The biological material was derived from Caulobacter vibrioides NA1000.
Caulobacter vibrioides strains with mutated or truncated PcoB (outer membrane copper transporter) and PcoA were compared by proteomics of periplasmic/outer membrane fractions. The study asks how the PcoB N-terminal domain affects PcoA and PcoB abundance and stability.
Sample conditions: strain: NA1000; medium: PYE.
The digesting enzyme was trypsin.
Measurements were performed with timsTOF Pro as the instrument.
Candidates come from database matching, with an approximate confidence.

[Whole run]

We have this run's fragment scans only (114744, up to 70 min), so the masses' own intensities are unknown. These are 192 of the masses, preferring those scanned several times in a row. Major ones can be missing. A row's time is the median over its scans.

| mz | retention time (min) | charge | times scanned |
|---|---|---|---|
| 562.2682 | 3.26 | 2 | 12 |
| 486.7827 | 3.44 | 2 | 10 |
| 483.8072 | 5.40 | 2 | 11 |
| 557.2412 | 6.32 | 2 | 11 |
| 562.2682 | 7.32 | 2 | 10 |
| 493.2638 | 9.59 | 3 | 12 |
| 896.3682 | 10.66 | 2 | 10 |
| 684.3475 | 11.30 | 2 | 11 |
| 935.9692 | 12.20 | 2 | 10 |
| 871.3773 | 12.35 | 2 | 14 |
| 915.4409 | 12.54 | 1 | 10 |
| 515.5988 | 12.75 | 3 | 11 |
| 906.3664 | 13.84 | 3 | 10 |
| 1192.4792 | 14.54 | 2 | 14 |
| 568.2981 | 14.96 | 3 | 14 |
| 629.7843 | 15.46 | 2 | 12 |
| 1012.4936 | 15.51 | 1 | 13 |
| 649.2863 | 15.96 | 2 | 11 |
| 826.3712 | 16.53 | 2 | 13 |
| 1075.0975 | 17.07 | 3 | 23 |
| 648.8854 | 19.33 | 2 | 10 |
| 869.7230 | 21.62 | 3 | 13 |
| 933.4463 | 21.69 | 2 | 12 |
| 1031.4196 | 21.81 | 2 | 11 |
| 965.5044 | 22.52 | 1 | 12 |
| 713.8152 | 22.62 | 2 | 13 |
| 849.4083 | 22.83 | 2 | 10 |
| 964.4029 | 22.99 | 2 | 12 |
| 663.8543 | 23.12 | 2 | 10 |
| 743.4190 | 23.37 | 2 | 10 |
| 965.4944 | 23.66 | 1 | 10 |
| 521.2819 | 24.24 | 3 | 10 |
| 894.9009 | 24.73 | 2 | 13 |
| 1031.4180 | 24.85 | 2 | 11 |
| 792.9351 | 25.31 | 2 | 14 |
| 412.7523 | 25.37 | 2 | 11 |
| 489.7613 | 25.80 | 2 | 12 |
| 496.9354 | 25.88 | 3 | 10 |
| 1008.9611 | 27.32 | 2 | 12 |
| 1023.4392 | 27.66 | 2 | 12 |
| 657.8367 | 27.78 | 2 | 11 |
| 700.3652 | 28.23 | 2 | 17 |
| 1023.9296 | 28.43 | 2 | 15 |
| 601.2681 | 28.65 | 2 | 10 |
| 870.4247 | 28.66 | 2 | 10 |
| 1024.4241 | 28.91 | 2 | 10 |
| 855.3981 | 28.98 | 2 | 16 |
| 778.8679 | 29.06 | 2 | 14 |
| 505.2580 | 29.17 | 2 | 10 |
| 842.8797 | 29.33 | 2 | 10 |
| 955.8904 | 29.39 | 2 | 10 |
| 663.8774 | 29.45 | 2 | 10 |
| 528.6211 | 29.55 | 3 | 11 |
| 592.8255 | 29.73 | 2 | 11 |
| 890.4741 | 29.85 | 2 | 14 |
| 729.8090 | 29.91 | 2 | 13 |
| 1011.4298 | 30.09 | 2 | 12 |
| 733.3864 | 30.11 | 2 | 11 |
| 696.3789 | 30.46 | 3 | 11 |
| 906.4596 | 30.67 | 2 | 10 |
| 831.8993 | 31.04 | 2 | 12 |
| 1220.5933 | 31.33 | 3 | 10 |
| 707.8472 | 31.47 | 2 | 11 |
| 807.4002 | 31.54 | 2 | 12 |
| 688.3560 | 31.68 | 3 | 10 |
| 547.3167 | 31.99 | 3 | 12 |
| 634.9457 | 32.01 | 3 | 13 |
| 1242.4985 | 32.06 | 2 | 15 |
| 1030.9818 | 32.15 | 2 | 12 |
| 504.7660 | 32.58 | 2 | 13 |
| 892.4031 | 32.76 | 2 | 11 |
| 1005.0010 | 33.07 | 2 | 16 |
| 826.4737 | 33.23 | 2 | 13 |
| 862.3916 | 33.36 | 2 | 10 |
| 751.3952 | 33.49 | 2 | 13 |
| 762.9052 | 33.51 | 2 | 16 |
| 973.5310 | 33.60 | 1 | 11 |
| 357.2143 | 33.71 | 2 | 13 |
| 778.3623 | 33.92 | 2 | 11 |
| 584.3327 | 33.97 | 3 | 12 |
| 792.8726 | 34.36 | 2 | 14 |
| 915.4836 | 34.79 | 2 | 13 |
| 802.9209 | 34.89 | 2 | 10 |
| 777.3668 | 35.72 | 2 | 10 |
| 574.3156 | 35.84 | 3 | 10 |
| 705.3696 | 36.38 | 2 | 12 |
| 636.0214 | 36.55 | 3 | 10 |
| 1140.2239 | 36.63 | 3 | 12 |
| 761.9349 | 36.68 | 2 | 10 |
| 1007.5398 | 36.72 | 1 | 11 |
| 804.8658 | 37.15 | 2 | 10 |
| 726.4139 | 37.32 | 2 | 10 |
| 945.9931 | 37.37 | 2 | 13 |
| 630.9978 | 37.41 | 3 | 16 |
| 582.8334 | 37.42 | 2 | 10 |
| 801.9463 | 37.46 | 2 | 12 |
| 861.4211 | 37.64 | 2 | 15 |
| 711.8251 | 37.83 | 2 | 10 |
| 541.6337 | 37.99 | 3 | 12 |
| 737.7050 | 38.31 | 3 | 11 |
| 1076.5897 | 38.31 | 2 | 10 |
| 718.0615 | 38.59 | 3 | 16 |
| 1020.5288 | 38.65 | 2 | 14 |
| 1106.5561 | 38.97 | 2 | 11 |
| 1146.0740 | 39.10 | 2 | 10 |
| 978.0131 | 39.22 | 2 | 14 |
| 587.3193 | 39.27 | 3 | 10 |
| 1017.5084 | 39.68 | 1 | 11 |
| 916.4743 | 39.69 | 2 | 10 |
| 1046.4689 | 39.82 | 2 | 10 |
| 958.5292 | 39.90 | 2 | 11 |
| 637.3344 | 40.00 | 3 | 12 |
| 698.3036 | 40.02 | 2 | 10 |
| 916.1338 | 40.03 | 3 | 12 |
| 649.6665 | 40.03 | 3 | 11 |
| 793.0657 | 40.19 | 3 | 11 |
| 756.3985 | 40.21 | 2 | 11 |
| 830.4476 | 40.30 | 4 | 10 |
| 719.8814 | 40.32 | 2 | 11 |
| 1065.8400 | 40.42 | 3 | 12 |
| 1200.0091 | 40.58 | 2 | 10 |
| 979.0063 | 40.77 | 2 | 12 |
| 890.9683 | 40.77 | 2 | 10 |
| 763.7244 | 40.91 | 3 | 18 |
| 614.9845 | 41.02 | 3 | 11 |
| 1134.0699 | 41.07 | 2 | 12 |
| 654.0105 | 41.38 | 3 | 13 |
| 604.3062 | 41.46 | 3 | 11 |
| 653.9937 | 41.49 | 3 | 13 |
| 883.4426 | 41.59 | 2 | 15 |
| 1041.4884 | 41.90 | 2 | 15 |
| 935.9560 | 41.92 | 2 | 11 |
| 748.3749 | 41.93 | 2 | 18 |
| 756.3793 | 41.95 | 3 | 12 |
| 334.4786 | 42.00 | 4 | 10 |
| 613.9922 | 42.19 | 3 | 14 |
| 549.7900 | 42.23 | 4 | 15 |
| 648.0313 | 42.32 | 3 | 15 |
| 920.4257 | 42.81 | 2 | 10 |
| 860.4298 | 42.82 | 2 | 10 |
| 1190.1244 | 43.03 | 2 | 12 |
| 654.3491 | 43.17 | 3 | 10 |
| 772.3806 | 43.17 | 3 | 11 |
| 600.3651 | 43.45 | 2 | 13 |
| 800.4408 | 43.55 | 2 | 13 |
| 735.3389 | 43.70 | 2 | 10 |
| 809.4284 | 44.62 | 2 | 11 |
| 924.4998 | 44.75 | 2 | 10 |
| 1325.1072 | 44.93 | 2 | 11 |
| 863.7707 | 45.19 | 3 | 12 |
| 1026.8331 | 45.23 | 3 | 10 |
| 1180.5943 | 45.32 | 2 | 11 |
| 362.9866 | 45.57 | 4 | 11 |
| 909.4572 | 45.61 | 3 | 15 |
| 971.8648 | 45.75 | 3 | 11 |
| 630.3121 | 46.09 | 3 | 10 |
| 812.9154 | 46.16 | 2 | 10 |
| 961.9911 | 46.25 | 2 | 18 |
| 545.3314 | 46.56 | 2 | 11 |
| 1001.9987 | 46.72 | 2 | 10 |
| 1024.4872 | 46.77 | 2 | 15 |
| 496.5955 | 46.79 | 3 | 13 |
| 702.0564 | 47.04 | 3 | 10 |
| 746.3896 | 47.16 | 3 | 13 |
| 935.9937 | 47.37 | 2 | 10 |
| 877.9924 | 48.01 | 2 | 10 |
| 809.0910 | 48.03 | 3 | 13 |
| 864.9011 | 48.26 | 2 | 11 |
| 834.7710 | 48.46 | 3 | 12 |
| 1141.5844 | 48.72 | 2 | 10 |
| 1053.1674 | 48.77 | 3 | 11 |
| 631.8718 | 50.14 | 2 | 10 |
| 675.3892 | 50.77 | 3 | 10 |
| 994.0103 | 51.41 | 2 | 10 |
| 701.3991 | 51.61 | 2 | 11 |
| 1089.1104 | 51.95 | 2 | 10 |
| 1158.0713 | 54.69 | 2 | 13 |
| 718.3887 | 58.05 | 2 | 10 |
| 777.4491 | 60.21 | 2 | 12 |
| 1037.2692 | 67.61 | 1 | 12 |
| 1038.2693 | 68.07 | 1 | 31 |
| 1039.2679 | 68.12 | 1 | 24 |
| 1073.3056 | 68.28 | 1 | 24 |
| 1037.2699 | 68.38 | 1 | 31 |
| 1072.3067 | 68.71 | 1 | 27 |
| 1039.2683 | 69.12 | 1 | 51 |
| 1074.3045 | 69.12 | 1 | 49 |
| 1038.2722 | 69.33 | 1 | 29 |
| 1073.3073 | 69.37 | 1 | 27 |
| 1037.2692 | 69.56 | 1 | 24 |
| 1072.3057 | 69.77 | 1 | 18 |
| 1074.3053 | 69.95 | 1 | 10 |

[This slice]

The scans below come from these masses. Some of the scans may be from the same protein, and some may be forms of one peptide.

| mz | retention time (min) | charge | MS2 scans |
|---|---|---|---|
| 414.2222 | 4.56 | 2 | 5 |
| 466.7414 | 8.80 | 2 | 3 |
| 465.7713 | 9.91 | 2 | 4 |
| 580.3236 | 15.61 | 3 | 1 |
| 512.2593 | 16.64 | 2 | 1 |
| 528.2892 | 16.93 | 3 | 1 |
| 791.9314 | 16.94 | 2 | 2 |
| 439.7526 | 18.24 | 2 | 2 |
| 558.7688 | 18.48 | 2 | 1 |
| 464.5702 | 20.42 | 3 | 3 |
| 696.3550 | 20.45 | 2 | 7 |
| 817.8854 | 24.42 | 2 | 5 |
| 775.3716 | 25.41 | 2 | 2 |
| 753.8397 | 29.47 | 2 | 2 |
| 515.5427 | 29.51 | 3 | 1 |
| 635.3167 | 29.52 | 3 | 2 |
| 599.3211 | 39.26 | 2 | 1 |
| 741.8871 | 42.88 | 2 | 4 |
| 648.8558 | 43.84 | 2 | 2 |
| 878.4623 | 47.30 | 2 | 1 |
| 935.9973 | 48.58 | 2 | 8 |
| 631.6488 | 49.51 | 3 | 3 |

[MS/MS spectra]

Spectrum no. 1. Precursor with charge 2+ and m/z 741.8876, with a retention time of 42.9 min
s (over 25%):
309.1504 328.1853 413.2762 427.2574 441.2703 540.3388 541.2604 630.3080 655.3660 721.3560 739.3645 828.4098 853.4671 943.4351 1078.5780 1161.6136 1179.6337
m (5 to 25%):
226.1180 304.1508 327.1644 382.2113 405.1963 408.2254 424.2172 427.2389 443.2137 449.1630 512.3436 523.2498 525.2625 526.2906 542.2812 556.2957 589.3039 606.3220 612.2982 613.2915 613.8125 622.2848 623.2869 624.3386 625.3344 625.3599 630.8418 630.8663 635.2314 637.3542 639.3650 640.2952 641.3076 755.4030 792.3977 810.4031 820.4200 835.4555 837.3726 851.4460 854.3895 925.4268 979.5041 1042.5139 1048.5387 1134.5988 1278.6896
Peptide call: VLDIVDPTPQTVDA (almost certain)
Protein: Small ribosomal subunit protein uS10 (rpsJ, B8H4D3)
Peak assignments: 630.31 is y6, 441.27 is b4, 655.37 is b6, 853.47 is b8, 540.34 is b5, 328.19 is b3, 1161.61 is b11-H2O, 828.41 is y8, 413.28 is a4, 943.44 is y9, 1078.58 is b10, 541.26 is internal PQTVD, 1179.63 is b11, 512.34 is a5, 624.34 is internal PTPQTV, 525.26 is internal PTPQT, 810.40 is y8-H2O, 1278.69 is b12, 405.20 is y4, 835.46 is b8-H2O, 443.21 is internal DIVD, 637.35 is b6-H2O, 304.15 is y3, 424.22 is internal PTPQ, 612.30 is y6-H2O, 925.43 is y9-H2O, 1042.51 is y10, 327.16 is internal TPQ, 226.12 is internal PQ

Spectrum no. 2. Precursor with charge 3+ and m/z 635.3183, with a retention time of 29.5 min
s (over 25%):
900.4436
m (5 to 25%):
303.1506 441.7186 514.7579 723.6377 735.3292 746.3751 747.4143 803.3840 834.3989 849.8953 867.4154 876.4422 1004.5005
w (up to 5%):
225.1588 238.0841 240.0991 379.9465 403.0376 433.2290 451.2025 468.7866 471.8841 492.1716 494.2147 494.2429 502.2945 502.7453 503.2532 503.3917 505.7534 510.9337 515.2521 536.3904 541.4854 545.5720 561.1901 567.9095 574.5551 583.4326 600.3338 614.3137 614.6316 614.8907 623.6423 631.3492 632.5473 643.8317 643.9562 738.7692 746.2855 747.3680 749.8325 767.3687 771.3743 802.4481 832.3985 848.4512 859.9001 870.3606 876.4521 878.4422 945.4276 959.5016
Peptide call: AVVKSDFEQPGDEDVLR (almost certain)
Protein: DUF1476 domain-containing protein (CCNA_02575, A0A0H3CAW0)
Peak assignments: 900.44 is y8, 1004.50 is b9, 803.38 is y7, 876.44 is b8, 867.42 is y15^2, 747.41 is b7, 514.76 is y9^2, 441.72 is y8-H2O^2, 746.38 is y6, 502.29 is y4, 600.33 is b6, 614.31 is y5-NH3, 494.24 is b9-NH3^2, 505.75 is y9-H2O^2, 848.45 is a8, 631.35 is y5

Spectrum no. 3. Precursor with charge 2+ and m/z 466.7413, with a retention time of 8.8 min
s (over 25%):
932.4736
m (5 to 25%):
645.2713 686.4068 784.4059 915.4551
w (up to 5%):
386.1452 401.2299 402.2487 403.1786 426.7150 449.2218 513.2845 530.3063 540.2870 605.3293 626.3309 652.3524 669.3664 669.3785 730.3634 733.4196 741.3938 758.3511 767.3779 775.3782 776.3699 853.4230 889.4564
Peptide call: MDRQNIR (almost certain)
Protein: Small ribosomal subunit protein uS10 (rpsJ, B8H4D3)
Peak assignments: 932.47 is precursor, 645.27 is b5, 784.41 is y6-NH3, 686.41 is y5, 730.36 is a6, 530.31 is y4, 669.38 is y5-NH3, 758.35 is b6, 513.28 is y4-NH3, 403.18 is b3, 402.25 is y3, 386.15 is b3-NH3

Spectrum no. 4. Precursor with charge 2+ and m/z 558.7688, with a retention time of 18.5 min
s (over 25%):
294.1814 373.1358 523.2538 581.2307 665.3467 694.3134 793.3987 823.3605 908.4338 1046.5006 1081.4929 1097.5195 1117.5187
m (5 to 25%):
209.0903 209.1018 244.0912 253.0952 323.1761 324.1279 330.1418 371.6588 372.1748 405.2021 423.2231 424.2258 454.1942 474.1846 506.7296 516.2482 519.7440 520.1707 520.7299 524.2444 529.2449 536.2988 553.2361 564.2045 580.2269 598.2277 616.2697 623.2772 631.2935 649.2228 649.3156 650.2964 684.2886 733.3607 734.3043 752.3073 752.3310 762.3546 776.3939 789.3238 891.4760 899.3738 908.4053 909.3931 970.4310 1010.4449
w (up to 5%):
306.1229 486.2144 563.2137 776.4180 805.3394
Peptide call: AHDQELEFK (almost certain)
Protein: DUF1476 domain-containing protein (CCNA_02575, A0A0H3CAW0)
Peak assignments: 908.43 is y7, 523.25 is y8^2, 823.36 is b7, 694.31 is b6, 294.18 is y2, 581.23 is b5, 793.40 is y6, 665.35 is y5, 373.14 is internal DQE, 324.13 is b3, 564.20 is b5-NH3, 244.09 is internal DQ, 970.43 is b8, 209.10 is b2, 423.22 is y3, 776.39 is y6-NH3, 372.17 is internal ELE, 536.30 is y4, 553.24 is a5, 306.12 is b3-H2O, 563.21 is b5-H2O, 805.34 is b7-H2O, 486.21 is internal DQEL

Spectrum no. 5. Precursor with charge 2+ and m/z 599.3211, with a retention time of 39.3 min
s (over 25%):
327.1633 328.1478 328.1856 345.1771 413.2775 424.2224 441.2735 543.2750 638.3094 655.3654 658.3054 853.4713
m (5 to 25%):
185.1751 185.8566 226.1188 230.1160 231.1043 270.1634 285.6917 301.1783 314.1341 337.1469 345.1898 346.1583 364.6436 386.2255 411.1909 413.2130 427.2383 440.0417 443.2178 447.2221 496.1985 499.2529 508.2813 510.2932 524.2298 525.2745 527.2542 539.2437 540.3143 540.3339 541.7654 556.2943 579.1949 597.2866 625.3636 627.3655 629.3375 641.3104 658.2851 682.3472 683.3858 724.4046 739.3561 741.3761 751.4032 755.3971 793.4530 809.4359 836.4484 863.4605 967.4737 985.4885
Relative to scan 1, this peptide measures about 285.13 Da lighter. Recurring here: scan 1's b3, b4, b5, b6 and b8. Moved by the same mass: scan 1's y6 to 345.18 (y3 here), y8 to 543.28 (y5 here), y9 to 658.31 (y6 here).
Peptide call: VLDIVDPTPQT (almost certain)
Protein: Small ribosomal subunit protein uS10 (rpsJ, B8H4D3)
Peak assignments: 345.18 is y3, 853.47 is b8, 441.27 is b4, 327.16 is y3-H2O, 543.28 is y5, 328.19 is b3, 424.22 is internal PTPQ, 658.31 is y6, 655.37 is b6, 413.28 is a4, 328.15 is y3-NH3, 739.36 is y7-H2O, 540.33 is b5, 226.12 is internal PQ, 411.19 is internal DPTP, 314.13 is internal DPT, 230.12 is y2-H2O, 525.27 is y5-H2O, 967.47 is y9-H2O, 985.49 is y9

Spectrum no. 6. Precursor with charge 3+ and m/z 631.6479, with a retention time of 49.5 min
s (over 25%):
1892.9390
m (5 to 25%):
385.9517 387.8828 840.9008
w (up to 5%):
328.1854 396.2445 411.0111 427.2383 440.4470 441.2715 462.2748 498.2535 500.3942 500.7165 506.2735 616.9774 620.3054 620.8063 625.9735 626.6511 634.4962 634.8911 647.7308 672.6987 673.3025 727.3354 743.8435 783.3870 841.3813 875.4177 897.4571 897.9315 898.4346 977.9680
Peptide call: VLDIVDPTPQTVDALMK with a potassium ion in place of a proton (+37.956 Da); the site is not settled (about even)
Protein: Small ribosomal subunit protein uS10 (rpsJ, B8H4D3), if the peptide is right
Peak assignments: 1892.94 is precursor, 840.90 is y15^2, 328.19 is b3, 441.27 is b4, 625.97 is precursor-NH3^3, 783.39 is y14^2, 462.27 is y4

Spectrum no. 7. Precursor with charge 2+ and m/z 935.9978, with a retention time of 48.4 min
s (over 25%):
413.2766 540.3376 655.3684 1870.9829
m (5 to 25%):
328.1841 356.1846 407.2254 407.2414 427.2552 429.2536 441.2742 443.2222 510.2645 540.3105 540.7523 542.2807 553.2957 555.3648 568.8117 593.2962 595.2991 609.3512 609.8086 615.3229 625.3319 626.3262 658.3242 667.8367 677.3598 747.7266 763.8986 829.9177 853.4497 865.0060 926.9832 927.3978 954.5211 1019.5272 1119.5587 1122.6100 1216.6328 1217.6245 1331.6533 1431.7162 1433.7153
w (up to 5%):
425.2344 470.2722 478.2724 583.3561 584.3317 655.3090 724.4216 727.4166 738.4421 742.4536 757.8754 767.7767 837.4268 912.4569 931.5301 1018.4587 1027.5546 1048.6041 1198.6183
Relative to scan 1, this peptide measures about 388.22 Da heavier. Shared peaks include scan 1's b3, b4, b5, b6 and b8. Shifted by that mass: that scan's y8 to 1216.63 (y11 here), y9 to 1331.65 (y12 here).
Peptide call: VLDIVDPTPQTVDALM[Oxidation]K (almost certain)
Protein: Small ribosomal subunit protein uS10 (rpsJ, B8H4D3)
Peak assignments: 1870.98 is precursor, 540.34 is b5, 655.37 is b6, 413.28 is a4, 328.18 is b3, 441.27 is b4, 593.30 is y5, 1331.65 is y12, 829.92 is y15^2, 853.45 is b8, 1216.63 is y11, 1119.56 is y10, 926.98 is precursor-H2O^2, 407.23 is y3, 763.90 is y14-NH3^2, 954.52 is y9-CH4SO, 1198.62 is y11-H2O, 478.27 is y4

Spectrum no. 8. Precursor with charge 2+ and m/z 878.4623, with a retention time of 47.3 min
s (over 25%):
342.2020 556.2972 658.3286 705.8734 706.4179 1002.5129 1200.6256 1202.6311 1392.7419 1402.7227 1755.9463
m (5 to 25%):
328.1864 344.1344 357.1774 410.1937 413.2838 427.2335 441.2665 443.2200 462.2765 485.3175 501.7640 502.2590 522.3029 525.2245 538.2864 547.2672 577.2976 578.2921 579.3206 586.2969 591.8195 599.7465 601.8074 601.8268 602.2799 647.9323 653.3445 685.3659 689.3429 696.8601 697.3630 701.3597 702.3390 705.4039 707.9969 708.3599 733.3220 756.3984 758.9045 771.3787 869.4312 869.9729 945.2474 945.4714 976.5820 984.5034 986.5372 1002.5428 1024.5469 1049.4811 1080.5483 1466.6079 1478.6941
Peptide call: LDIVDPTPQTVDALMK (almost certain)
Protein: Small ribosomal subunit protein uS10 (rpsJ, B8H4D3)
Peak assignments: 556.30 is b5, 1200.63 is y11, 342.20 is b3, 658.33 is y12^2, 441.27 is b4, 328.19 is internal DIV, 1080.55 is b10, 984.50 is y9-H2O, 501.76 is y9^2, 577.30 is y5, 1002.54 is y9, 538.29 is b5-H2O, 462.28 is y4, 591.82 is y11-H2O^2, 653.34 is b6

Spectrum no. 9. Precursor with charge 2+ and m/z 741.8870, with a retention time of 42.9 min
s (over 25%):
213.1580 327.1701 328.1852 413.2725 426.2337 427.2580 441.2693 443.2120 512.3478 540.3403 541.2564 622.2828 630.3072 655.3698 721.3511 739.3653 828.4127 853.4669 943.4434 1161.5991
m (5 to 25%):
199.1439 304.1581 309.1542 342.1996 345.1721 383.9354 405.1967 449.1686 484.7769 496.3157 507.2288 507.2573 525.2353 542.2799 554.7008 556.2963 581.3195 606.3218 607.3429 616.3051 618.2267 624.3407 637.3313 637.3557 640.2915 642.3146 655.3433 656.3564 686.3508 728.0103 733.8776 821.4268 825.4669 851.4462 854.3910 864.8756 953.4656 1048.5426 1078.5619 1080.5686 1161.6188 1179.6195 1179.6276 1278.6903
The same precursor as scan 1 and at about the same time. The peaks in common include scan 1's b8, b10, b11, b12, y4, y6, y8 and y9.
Peptide call: VLDIVDPTPQTVDA (almost certain)
Protein: Small ribosomal subunit protein uS10 (rpsJ, B8H4D3)
Peak assignments: 540.34 is b5, 853.47 is b8, 441.27 is b4, 943.44 is y9, 630.31 is y6, 828.41 is y8, 655.37 is b6, 328.19 is b3, 443.21 is internal DIVD, 213.16 is b2, 413.27 is a4, 541.26 is internal PQTVD, 426.23 is internal PQTV, 1278.69 is b12, 1078.56 is b10, 637.36 is b6-H2O, 342.20 is internal LDI, 1161.62 is b11-H2O, 825.47 is a8, 1179.63 is b11, 405.20 is y4

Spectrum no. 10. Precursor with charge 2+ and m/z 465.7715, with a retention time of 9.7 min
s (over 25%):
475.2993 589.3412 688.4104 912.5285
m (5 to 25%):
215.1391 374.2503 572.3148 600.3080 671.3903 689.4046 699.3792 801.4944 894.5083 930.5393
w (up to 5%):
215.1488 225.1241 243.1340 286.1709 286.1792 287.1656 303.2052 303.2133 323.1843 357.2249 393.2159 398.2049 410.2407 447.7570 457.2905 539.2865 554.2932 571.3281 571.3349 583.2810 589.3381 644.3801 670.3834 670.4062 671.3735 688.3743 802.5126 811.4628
Peptide call: EIVNTAKR (almost certain)
Protein: Small ribosomal subunit protein uS10 (rpsJ, B8H4D3)
Peak assignments: 688.41 is y6, 589.34 is y5, 475.30 is y4, 572.31 is y5-NH3, 930.54 is precursor, 215.14 is a2, 374.25 is y3, 801.49 is y7, 671.39 is y6-NH3, 303.21 is y2, 243.13 is b2, 457.29 is y4-H2O, 539.29 is b5-H2O, 571.33 is y5-H2O, 670.41 is y6-H2O, 286.17 is y5-H2O^2, 225.12 is b2-H2O, 357.22 is y3-NH3

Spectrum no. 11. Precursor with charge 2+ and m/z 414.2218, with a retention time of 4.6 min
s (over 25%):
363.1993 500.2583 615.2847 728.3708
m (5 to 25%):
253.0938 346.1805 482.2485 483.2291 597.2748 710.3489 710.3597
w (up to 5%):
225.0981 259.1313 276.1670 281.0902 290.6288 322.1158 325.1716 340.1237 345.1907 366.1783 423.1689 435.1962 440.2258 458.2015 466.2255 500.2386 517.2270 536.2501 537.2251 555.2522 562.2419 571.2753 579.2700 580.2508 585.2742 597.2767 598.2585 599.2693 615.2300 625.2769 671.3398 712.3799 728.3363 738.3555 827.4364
Peptide call: VLDHSTR (almost certain)
Protein: Small ribosomal subunit protein uS10 (rpsJ, B8H4D3)
Peak assignments: 615.28 is y5, 500.26 is y4, 728.37 is y6, 363.20 is y3, 482.25 is y4-H2O, 710.36 is y6-H2O, 253.09 is internal DH, 483.23 is y4-NH3, 597.27 is y5-H2O, 598.26 is y5-NH3, 366.18 is internal LDH, 276.17 is y2, 340.12 is internal DHS, 827.44 is precursor, 225.10 is internal HS, 345.19 is y3-H2O, 322.12 is internal DHS-H2O

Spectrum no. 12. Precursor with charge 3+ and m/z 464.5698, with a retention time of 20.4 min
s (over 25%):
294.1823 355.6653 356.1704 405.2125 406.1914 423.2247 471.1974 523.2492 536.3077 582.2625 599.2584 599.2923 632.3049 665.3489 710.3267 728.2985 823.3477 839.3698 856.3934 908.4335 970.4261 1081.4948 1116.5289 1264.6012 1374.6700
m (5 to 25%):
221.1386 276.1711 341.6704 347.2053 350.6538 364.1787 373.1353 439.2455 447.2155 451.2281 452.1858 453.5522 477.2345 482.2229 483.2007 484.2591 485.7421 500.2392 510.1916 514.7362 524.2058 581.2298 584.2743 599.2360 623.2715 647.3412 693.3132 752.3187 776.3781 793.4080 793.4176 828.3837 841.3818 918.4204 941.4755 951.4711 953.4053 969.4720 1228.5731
Compared with scan 4, this peptide measures about 275.16 Da heavier. Shared peaks include that scan's y2, y3, y4, y5, y6, y7 and y8^2. Shifted by that mass: scan 4's b3 to 599.29 (b5 here), b5 to 856.39 (b7 here), b6 to 969.47 (b8 here).
Peptide call: KFAHDQELEFK (almost certain)
Protein: DUF1476 domain-containing protein (CCNA_02575, A0A0H3CAW0)
Peak assignments: 839.37 is b7-NH3, 710.33 is b6-NH3, 523.25 is y8^2, 856.39 is b7, 599.29 is b5, 356.17 is internal FAH, 294.18 is y2, 908.43 is y7, 665.35 is y5, 536.31 is y4, 1116.53 is y9, 471.20 is internal FAHD, 582.26 is b5-NH3, 406.19 is y3-NH3, 423.22 is y3, 355.67 is b6-NH3^2, 1081.49 is b9-NH3, 632.30 is y10^2, 405.21 is y3-H2O, 514.74 is y8-NH3^2, 776.38 is y6-NH3, 347.21 is b3, 941.48 is a8, 364.18 is b6^2, 793.41 is y6, 969.47 is b8, 647.34 is y5-H2O, 373.14 is internal DQE, 452.19 is internal AHDQ, 510.19 is internal HDQE, 276.17 is b2, 951.47 is b8-H2O, 1228.57 is b10-NH3

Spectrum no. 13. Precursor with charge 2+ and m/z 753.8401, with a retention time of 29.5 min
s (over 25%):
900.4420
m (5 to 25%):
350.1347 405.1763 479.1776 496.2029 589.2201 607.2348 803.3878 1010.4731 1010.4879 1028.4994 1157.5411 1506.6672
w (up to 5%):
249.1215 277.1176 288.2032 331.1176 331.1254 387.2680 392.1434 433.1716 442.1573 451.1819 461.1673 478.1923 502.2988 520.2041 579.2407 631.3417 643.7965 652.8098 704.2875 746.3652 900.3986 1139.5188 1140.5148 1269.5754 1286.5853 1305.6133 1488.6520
Against scan 2, this peptide measures about 397.27 Da lighter. Shared peaks include scan 2's y4, y5, y6, y7 and y8. Moved by the same mass: scan 2's b8 to 479.18 (b4 here), b9 to 607.23 (b5 here).
Peptide call: SDFEQPGDEDVLR (almost certain)
Protein: DUF1476 domain-containing protein (CCNA_02575, A0A0H3CAW0)
Peak assignments: 900.44 is y8, 479.18 is b4, 607.23 is b5, 1028.50 is y9, 350.13 is b3, 405.18 is internal FEQ, 803.39 is y7, 1010.49 is y9-H2O, 1506.67 is precursor, 1157.54 is y10, 589.22 is b5-H2O, 277.12 is internal FE, 461.17 is b4-H2O, 1140.51 is y10-NH3, 451.18 is a4, 631.34 is y5, 502.30 is y4, 579.24 is a5, 652.81 is y11^2, 520.20 is internal DFEQ, 392.14 is internal DFE, 288.20 is y2, 704.29 is b6, 249.12 is internal FE-CO, 746.37 is y6, 387.27 is y3

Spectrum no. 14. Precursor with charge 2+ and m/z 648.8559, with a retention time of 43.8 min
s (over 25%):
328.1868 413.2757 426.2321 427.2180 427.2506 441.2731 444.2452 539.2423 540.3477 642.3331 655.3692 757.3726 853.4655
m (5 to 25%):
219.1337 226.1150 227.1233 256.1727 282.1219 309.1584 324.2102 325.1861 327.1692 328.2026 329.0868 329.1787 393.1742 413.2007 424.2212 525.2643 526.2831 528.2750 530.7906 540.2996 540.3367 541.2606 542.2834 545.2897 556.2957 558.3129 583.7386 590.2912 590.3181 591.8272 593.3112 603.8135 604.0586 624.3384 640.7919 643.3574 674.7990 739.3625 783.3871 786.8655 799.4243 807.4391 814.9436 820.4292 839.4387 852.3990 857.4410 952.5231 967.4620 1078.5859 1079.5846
Against scan 5, this peptide measures about 99.07 Da heavier. Shared peaks include scan 5's b3, b4, b5, b6 and b8. Moved by the same mass: that scan's y3 to 444.25 (y4 here), y5 to 642.33 (y6 here), y6 to 757.37 (y7 here).
Peptide call: VLDIVDPTPQTV (almost certain)
Protein: Small ribosomal subunit protein uS10 (rpsJ, B8H4D3)
Peak assignments: 328.19 is b3, 444.25 is y4, 757.37 is y7, 853.47 is b8, 655.37 is b6, 642.33 is y6, 441.27 is b4, 426.23 is y4-H2O, 427.22 is y4-NH3, 413.28 is a4, 540.34 is b5, 525.26 is internal PTPQT, 739.36 is y7-H2O, 424.22 is internal PTPQ, 413.20 is internal VDPT, 528.28 is y5-NH3, 329.18 is y3-H2O, 327.17 is internal TPQ, 219.13 is y2, 309.16 is internal TPQ-H2O, 1079.58 is b10+i, 545.29 is y5, 1078.59 is b10, 624.34 is y6-H2O

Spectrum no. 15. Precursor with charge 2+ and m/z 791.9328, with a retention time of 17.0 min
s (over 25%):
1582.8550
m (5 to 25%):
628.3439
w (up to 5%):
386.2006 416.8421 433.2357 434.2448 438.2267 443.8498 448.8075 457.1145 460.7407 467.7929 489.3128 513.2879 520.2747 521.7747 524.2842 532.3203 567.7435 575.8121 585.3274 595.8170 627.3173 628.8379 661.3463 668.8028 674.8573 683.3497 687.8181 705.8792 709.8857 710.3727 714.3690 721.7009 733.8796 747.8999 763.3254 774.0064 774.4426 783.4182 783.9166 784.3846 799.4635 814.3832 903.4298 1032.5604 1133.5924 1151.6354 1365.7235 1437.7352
Peptide call: VLDHSTREIVNTAK (highly likely)
Protein: Small ribosomal subunit protein uS10 (rpsJ, B8H4D3)
Peak assignments: 1582.86 is precursor, 628.34 is y11^2, 683.35 is b12^2, 710.37 is b13-NH3^2, 674.86 is b12-NH3^2, 774.44 is y7, 709.89 is b13-H2O^2, 433.24 is y4, 733.88 is y13-NH3^2, 460.74 is b8-H2O^2, 783.42 is precursor-NH3^2, 575.81 is b10^2, 1133.59 is b10-NH3, 1365.72 is b12

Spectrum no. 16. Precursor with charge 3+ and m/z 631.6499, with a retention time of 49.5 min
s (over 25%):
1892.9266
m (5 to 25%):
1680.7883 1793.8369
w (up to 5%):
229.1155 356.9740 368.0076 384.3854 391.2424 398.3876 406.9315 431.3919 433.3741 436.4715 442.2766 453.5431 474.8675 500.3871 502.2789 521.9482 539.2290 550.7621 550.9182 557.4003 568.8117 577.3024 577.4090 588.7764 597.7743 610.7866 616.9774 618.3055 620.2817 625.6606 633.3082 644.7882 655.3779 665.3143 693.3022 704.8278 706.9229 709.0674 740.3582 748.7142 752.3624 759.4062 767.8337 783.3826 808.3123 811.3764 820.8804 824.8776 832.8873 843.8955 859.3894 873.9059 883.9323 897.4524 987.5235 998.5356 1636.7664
Peptide call: VLDIVDPTPQTVDALMK plus a calcium ion in place of two protons (+37.947 Da), site not determined (about even)
Protein: Small ribosomal subunit protein uS10 (rpsJ, B8H4D3), if the peptide is right
Peak assignments: 1892.93 is precursor, 1680.79 is y15, 1793.84 is y16, 693.30 is b6, 577.30 is y5, 759.41 is y7-H2O, 897.45 is y16^2, 783.38 is y14^2, 391.24 is y3

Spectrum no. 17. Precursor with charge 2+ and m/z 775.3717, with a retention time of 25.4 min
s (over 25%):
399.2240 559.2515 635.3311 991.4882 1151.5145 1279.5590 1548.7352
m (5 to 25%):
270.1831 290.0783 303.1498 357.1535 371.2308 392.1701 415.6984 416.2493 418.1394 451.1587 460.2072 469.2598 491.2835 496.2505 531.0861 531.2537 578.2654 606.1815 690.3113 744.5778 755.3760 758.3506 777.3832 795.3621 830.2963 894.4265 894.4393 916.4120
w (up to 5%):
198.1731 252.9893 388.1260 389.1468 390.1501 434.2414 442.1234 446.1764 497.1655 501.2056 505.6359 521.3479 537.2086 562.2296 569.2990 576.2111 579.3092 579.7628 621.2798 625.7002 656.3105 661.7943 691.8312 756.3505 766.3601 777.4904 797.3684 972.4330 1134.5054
Peptide call: GLVEC[Carbamidomethyl]PVC[Carbamidomethyl]GSTGVSK (almost certain)
Protein: DUF1178 domain-containing protein (CCNA_00870, A0A0H3C6Q1)
Peak assignments: 991.49 is y10, 1151.51 is y11, 559.25 is b5, 399.22 is b4, 635.33 is y7, 795.36 is y8, 755.38 is b7, 491.28 is y5, 496.25 is y10^2, 270.18 is b3, 371.23 is a4, 690.31 is y13^2, 894.44 is y9, 290.08 is internal EC[Carbamidomethyl], 766.36 is precursor-H2O^2, 1134.51 is y11-NH3, 389.15 is internal VEC[Carbamidomethyl], 972.43 is b9, 656.31 is b6

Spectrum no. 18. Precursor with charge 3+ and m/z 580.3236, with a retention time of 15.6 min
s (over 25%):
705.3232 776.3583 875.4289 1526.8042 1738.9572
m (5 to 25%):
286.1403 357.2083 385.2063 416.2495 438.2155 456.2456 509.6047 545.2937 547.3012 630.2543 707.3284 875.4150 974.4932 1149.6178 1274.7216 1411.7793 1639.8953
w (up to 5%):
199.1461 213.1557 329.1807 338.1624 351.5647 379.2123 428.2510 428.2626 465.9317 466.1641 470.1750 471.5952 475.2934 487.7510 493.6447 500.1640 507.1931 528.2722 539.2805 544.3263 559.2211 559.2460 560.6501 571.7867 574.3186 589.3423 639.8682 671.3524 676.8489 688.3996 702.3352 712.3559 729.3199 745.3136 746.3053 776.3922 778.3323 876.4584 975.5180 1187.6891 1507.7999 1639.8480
Relative to scan 11, the neutral mass is about 911.52 Da heavier. Moved by the same mass: that scan's y2 to 1187.69 (y10 here), y3 to 1274.72 (y11 here), y4 to 1411.78 (y12 here), y5 to 1526.80 (y13 here), y6 to 1639.90 (y14 here).
Peptide call: VLDHSTREIVNTAKR (almost certain)
Protein: Small ribosomal subunit protein uS10 (rpsJ, B8H4D3)
Peak assignments: 1738.96 is precursor, 1526.80 is y13, 1639.90 is y14, 1274.72 is y11, 1411.78 is y12, 547.30 is y14^3, 509.60 is y13^3, 1187.69 is y10, 574.32 is precursor-H2O^3, 589.34 is y5, 475.29 is y4
Further peaks fit a co-eluting peptide: GEVVAC[Carbamidomethyl]EPTAK (2+, m/z 580.78): 286.14 is b3, 385.21 is b4, 416.25 is y4, 456.25 is b5, 545.29 is y5, 705.32 is y6, 776.36 is y7, 875.43 is y8, 974.49 is y9

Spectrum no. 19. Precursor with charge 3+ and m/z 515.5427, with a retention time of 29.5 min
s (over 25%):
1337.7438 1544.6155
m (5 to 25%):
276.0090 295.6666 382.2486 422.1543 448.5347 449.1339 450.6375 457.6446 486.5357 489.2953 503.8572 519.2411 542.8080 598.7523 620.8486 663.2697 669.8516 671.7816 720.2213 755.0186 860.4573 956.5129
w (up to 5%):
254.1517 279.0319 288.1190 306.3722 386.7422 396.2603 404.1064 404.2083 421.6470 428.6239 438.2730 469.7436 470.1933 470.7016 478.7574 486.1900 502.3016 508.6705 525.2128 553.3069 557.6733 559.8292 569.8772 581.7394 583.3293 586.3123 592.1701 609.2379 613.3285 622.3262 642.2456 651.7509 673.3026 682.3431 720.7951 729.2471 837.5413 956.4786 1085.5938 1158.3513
Peptide call: SDFEQPGDEDVLR plus a calcium ion in place of two protons (+37.947 Da), site not determined (less likely)
Protein: DUF1476 domain-containing protein (CCNA_02575, A0A0H3CAW0), if the peptide is right
Peak assignments: 1544.62 is precursor, 671.78 is y11^2, 486.54 is y12^3, 663.27 is y11-NH3^2, 1158.35 is b10, 613.33 is y5-H2O, 502.30 is y4, 720.80 is y12-NH3^2

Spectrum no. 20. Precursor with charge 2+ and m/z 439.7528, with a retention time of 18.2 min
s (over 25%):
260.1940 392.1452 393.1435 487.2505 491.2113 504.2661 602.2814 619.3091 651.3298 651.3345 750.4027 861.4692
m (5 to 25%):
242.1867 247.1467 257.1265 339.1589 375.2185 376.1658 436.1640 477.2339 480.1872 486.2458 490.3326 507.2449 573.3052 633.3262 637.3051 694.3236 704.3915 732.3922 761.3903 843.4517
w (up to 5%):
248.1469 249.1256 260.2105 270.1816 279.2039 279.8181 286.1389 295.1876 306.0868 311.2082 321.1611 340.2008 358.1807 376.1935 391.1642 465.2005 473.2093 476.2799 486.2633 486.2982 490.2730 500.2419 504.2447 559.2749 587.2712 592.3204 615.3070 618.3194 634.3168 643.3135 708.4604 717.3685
Peptide call: KVFEDLK (almost certain)
Protein: DUF1476 domain-containing protein (CCNA_02575, A0A0H3CAW0)
Peak assignments: 750.40 is y6, 651.33 is y5, 392.15 is internal FED, 487.25 is b4-NH3, 619.31 is b5, 260.19 is y2, 602.28 is b5-NH3, 504.27 is y4, 491.21 is internal VFED, 633.33 is y5-H2O, 732.39 is b6, 242.19 is y2-H2O

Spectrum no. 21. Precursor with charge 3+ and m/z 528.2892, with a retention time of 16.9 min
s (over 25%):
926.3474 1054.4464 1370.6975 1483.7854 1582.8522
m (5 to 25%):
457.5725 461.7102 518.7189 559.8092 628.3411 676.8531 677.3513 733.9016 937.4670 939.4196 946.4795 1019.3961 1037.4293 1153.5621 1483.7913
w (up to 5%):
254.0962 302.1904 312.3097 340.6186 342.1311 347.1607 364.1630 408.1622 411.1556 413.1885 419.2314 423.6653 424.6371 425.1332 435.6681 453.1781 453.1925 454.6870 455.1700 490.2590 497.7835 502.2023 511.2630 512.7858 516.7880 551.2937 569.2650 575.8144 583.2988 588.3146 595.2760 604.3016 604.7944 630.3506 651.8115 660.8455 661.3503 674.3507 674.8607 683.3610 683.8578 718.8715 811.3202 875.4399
Same neutral mass as scan 15, at another charge and at about the same time. Recurring here: that scan's b10^2, b12^2 and y11^2.
Peptide call: VLDHSTREIVNTAK (almost certain)
Protein: Small ribosomal subunit protein uS10 (rpsJ, B8H4D3)
Peak assignments: 1582.85 is precursor, 1370.70 is y12, 1483.79 is y13, 628.34 is y11^2, 559.81 is y10^2, 457.57 is y12^3, 677.35 is y12-NH3^2, 676.85 is y12-H2O^2, 575.81 is b10^2, 718.87 is b13^2, 683.86 is b12^2+i, 683.36 is b12^2, 674.35 is b12-H2O^2, 419.23 is y11^3, 551.29 is y10-NH3^2

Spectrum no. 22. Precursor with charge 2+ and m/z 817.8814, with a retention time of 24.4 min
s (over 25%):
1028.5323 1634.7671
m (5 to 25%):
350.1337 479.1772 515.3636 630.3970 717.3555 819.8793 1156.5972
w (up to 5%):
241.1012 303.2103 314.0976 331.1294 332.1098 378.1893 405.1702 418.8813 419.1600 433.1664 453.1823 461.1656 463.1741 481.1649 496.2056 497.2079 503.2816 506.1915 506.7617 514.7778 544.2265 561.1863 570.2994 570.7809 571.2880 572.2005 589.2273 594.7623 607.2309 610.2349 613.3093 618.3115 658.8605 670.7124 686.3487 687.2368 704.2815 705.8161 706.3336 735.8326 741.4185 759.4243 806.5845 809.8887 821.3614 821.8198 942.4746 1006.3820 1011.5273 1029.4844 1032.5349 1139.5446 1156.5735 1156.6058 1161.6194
Relative to scan 13, this peptide measures about 128.08 Da heavier. Recurring here: that scan's b3, b4, b5 and b6. Shifted by that mass: that scan's y3 to 515.36 (y4 here), y4 to 630.40 (y5 here), y5 to 759.42 (y6 here), y8 to 1028.53 (y9 here), y9 to 1156.60 (y10 here).
Peptide call: SDFEQPGDEDVLRK (almost certain)
Protein: DUF1476 domain-containing protein (CCNA_02575, A0A0H3CAW0)
Peak assignments: 1634.77 is precursor, 1028.53 is y9, 479.18 is b4, 350.13 is b3, 515.36 is y4, 1156.60 is y10, 630.40 is y5, 589.23 is b5-H2O, 607.23 is b5, 514.78 is y9^2, 570.30 is y10-NH3^2, 759.42 is y6, 1011.53 is y9-NH3, 303.21 is y2, 741.42 is y6-H2O, 735.83 is b13-H2O^2, 461.17 is b4-H2O, 704.28 is b6

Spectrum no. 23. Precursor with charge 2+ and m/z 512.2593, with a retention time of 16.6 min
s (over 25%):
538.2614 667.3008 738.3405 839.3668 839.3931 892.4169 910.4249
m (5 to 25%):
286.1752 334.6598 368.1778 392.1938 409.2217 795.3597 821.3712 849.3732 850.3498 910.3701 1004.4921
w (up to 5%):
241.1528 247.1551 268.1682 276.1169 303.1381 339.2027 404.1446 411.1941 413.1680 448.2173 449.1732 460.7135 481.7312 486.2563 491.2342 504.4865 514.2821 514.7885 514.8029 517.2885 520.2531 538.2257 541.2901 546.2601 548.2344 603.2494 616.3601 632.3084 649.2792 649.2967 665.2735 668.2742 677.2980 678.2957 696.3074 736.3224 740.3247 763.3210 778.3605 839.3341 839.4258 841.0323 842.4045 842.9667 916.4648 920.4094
Peptide call: LATAEEYAR (almost certain)
Protein: DUF1476 domain-containing protein (CCNA_02575, A0A0H3CAW0)
Peak assignments: 667.30 is y5, 910.42 is y8, 738.34 is y6, 839.39 is y7, 538.26 is y4, 892.42 is y8-H2O, 409.22 is y3, 392.19 is y3-NH3, 821.37 is y7-H2O, 286.18 is b3, 411.19 is y7-H2O^2, 649.30 is y5-H2O, 486.26 is b5, 339.20 is b4-H2O, 268.17 is b3-H2O, 520.25 is y4-H2O, 778.36 is b7

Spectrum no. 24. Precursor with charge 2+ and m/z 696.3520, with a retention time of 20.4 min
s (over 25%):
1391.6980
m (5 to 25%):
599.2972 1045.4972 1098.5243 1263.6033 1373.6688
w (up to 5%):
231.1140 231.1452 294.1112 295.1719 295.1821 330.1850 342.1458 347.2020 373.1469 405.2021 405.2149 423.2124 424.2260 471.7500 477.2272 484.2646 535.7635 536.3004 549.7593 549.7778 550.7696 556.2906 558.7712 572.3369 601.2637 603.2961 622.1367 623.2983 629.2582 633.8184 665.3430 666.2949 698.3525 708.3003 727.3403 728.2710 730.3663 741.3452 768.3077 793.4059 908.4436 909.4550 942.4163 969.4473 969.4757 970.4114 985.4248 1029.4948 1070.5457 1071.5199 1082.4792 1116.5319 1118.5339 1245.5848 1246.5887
The same neutral mass as scan 12, at another charge and at about the same time. The peaks in common include scan 12's b3, b5, b8, y4, y5, y6, y7 and y9.
Peptide call: KFAHDQELEFK (almost certain)
Protein: DUF1476 domain-containing protein (CCNA_02575, A0A0H3CAW0)
Peak assignments: 1391.70 is precursor, 1098.52 is b9, 1263.60 is y10, 1045.50 is y8, 599.30 is b5, 793.41 is y6, 558.77 is y9^2, 969.48 is b8, 1116.53 is y9, 536.30 is y4, 549.76 is b9^2, 623.30 is b10^2, 1246.59 is y10-NH3, 1245.58 is b10, 665.34 is y5, 909.46 is y7+i, 330.19 is b3-NH3, 908.44 is y7, 727.34 is b6, 347.20 is b3, 405.21 is y3-H2O, 484.26 is b4

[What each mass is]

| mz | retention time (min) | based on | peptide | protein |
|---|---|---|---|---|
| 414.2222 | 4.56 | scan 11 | VLDHSTR | rpsJ |
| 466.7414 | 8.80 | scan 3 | MDRQNIR | rpsJ |
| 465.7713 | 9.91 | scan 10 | EIVNTAKR | rpsJ |
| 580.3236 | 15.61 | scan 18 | VLDHSTREIVNTAKR | rpsJ |
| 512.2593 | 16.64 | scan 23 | LATAEEYAR | DUF1476 domain-containing protein (A0A0H3CAW0) |
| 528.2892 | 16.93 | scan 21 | VLDHSTREIVNTAK | rpsJ |
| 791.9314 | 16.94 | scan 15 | VLDHSTREIVNTAK | rpsJ |
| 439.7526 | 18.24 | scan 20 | KVFEDLK | DUF1476 domain-containing protein (A0A0H3CAW0) |
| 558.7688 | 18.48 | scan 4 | AHDQELEFK | DUF1476 domain-containing protein (A0A0H3CAW0) |
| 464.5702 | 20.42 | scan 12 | KFAHDQELEFK | DUF1476 domain-containing protein (A0A0H3CAW0) |
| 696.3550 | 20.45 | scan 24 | KFAHDQELEFK | DUF1476 domain-containing protein (A0A0H3CAW0) |
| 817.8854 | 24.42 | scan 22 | SDFEQPGDEDVLRK | DUF1476 domain-containing protein (A0A0H3CAW0) |
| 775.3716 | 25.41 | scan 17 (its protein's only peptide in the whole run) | GLVEC[Carbamidomethyl]PVC[Carbamidomethyl]GSTGVSK | DUF1178 domain-containing protein (A0A0H3C6Q1) (rests on one peptide) |
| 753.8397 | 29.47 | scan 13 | SDFEQPGDEDVLR | DUF1476 domain-containing protein (A0A0H3CAW0) |
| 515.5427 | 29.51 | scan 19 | SDFEQPGDEDVLR + a calcium ion in place of two protons (+37.947 Da) (site open) (only a guess) | DUF1476 domain-containing protein (A0A0H3CAW0), if the peptide is right |
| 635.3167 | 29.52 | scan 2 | AVVKSDFEQPGDEDVLR | DUF1476 domain-containing protein (A0A0H3CAW0) |
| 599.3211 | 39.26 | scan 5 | VLDIVDPTPQT | rpsJ |
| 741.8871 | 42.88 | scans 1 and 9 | VLDIVDPTPQTVDA | rpsJ |
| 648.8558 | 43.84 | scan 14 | VLDIVDPTPQTV | rpsJ |
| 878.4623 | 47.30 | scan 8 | LDIVDPTPQTVDALMK | rpsJ |
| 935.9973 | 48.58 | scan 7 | VLDIVDPTPQTVDALM[Oxidation]K | rpsJ |
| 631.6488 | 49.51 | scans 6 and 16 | VLDIVDPTPQTVDALMK plus a calcium ion in place of two protons (+37.947 Da), site not determined (only a guess) | rpsJ, if the peptide is right |

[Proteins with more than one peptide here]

- Scans 1, 3, 5, 7, 8, 9, 10, 11, 14, 15, 18 and 21: 10 peptides of Small ribosomal subunit protein uS10 (rpsJ, B8H4D3). These scans cover residues 1-7, 17-31 and 73-89 of its 102 residues. Scans 6 and 16 may belong here too.
- Scans 2, 4, 12, 13, 20, 22, 23 and 24: 7 peptides of DUF1476 domain-containing protein (CCNA_02575, A0A0H3CAW0). These scans cover residues 14-24 and 43-75 of its 104 residues. Scan 19 may belong here too.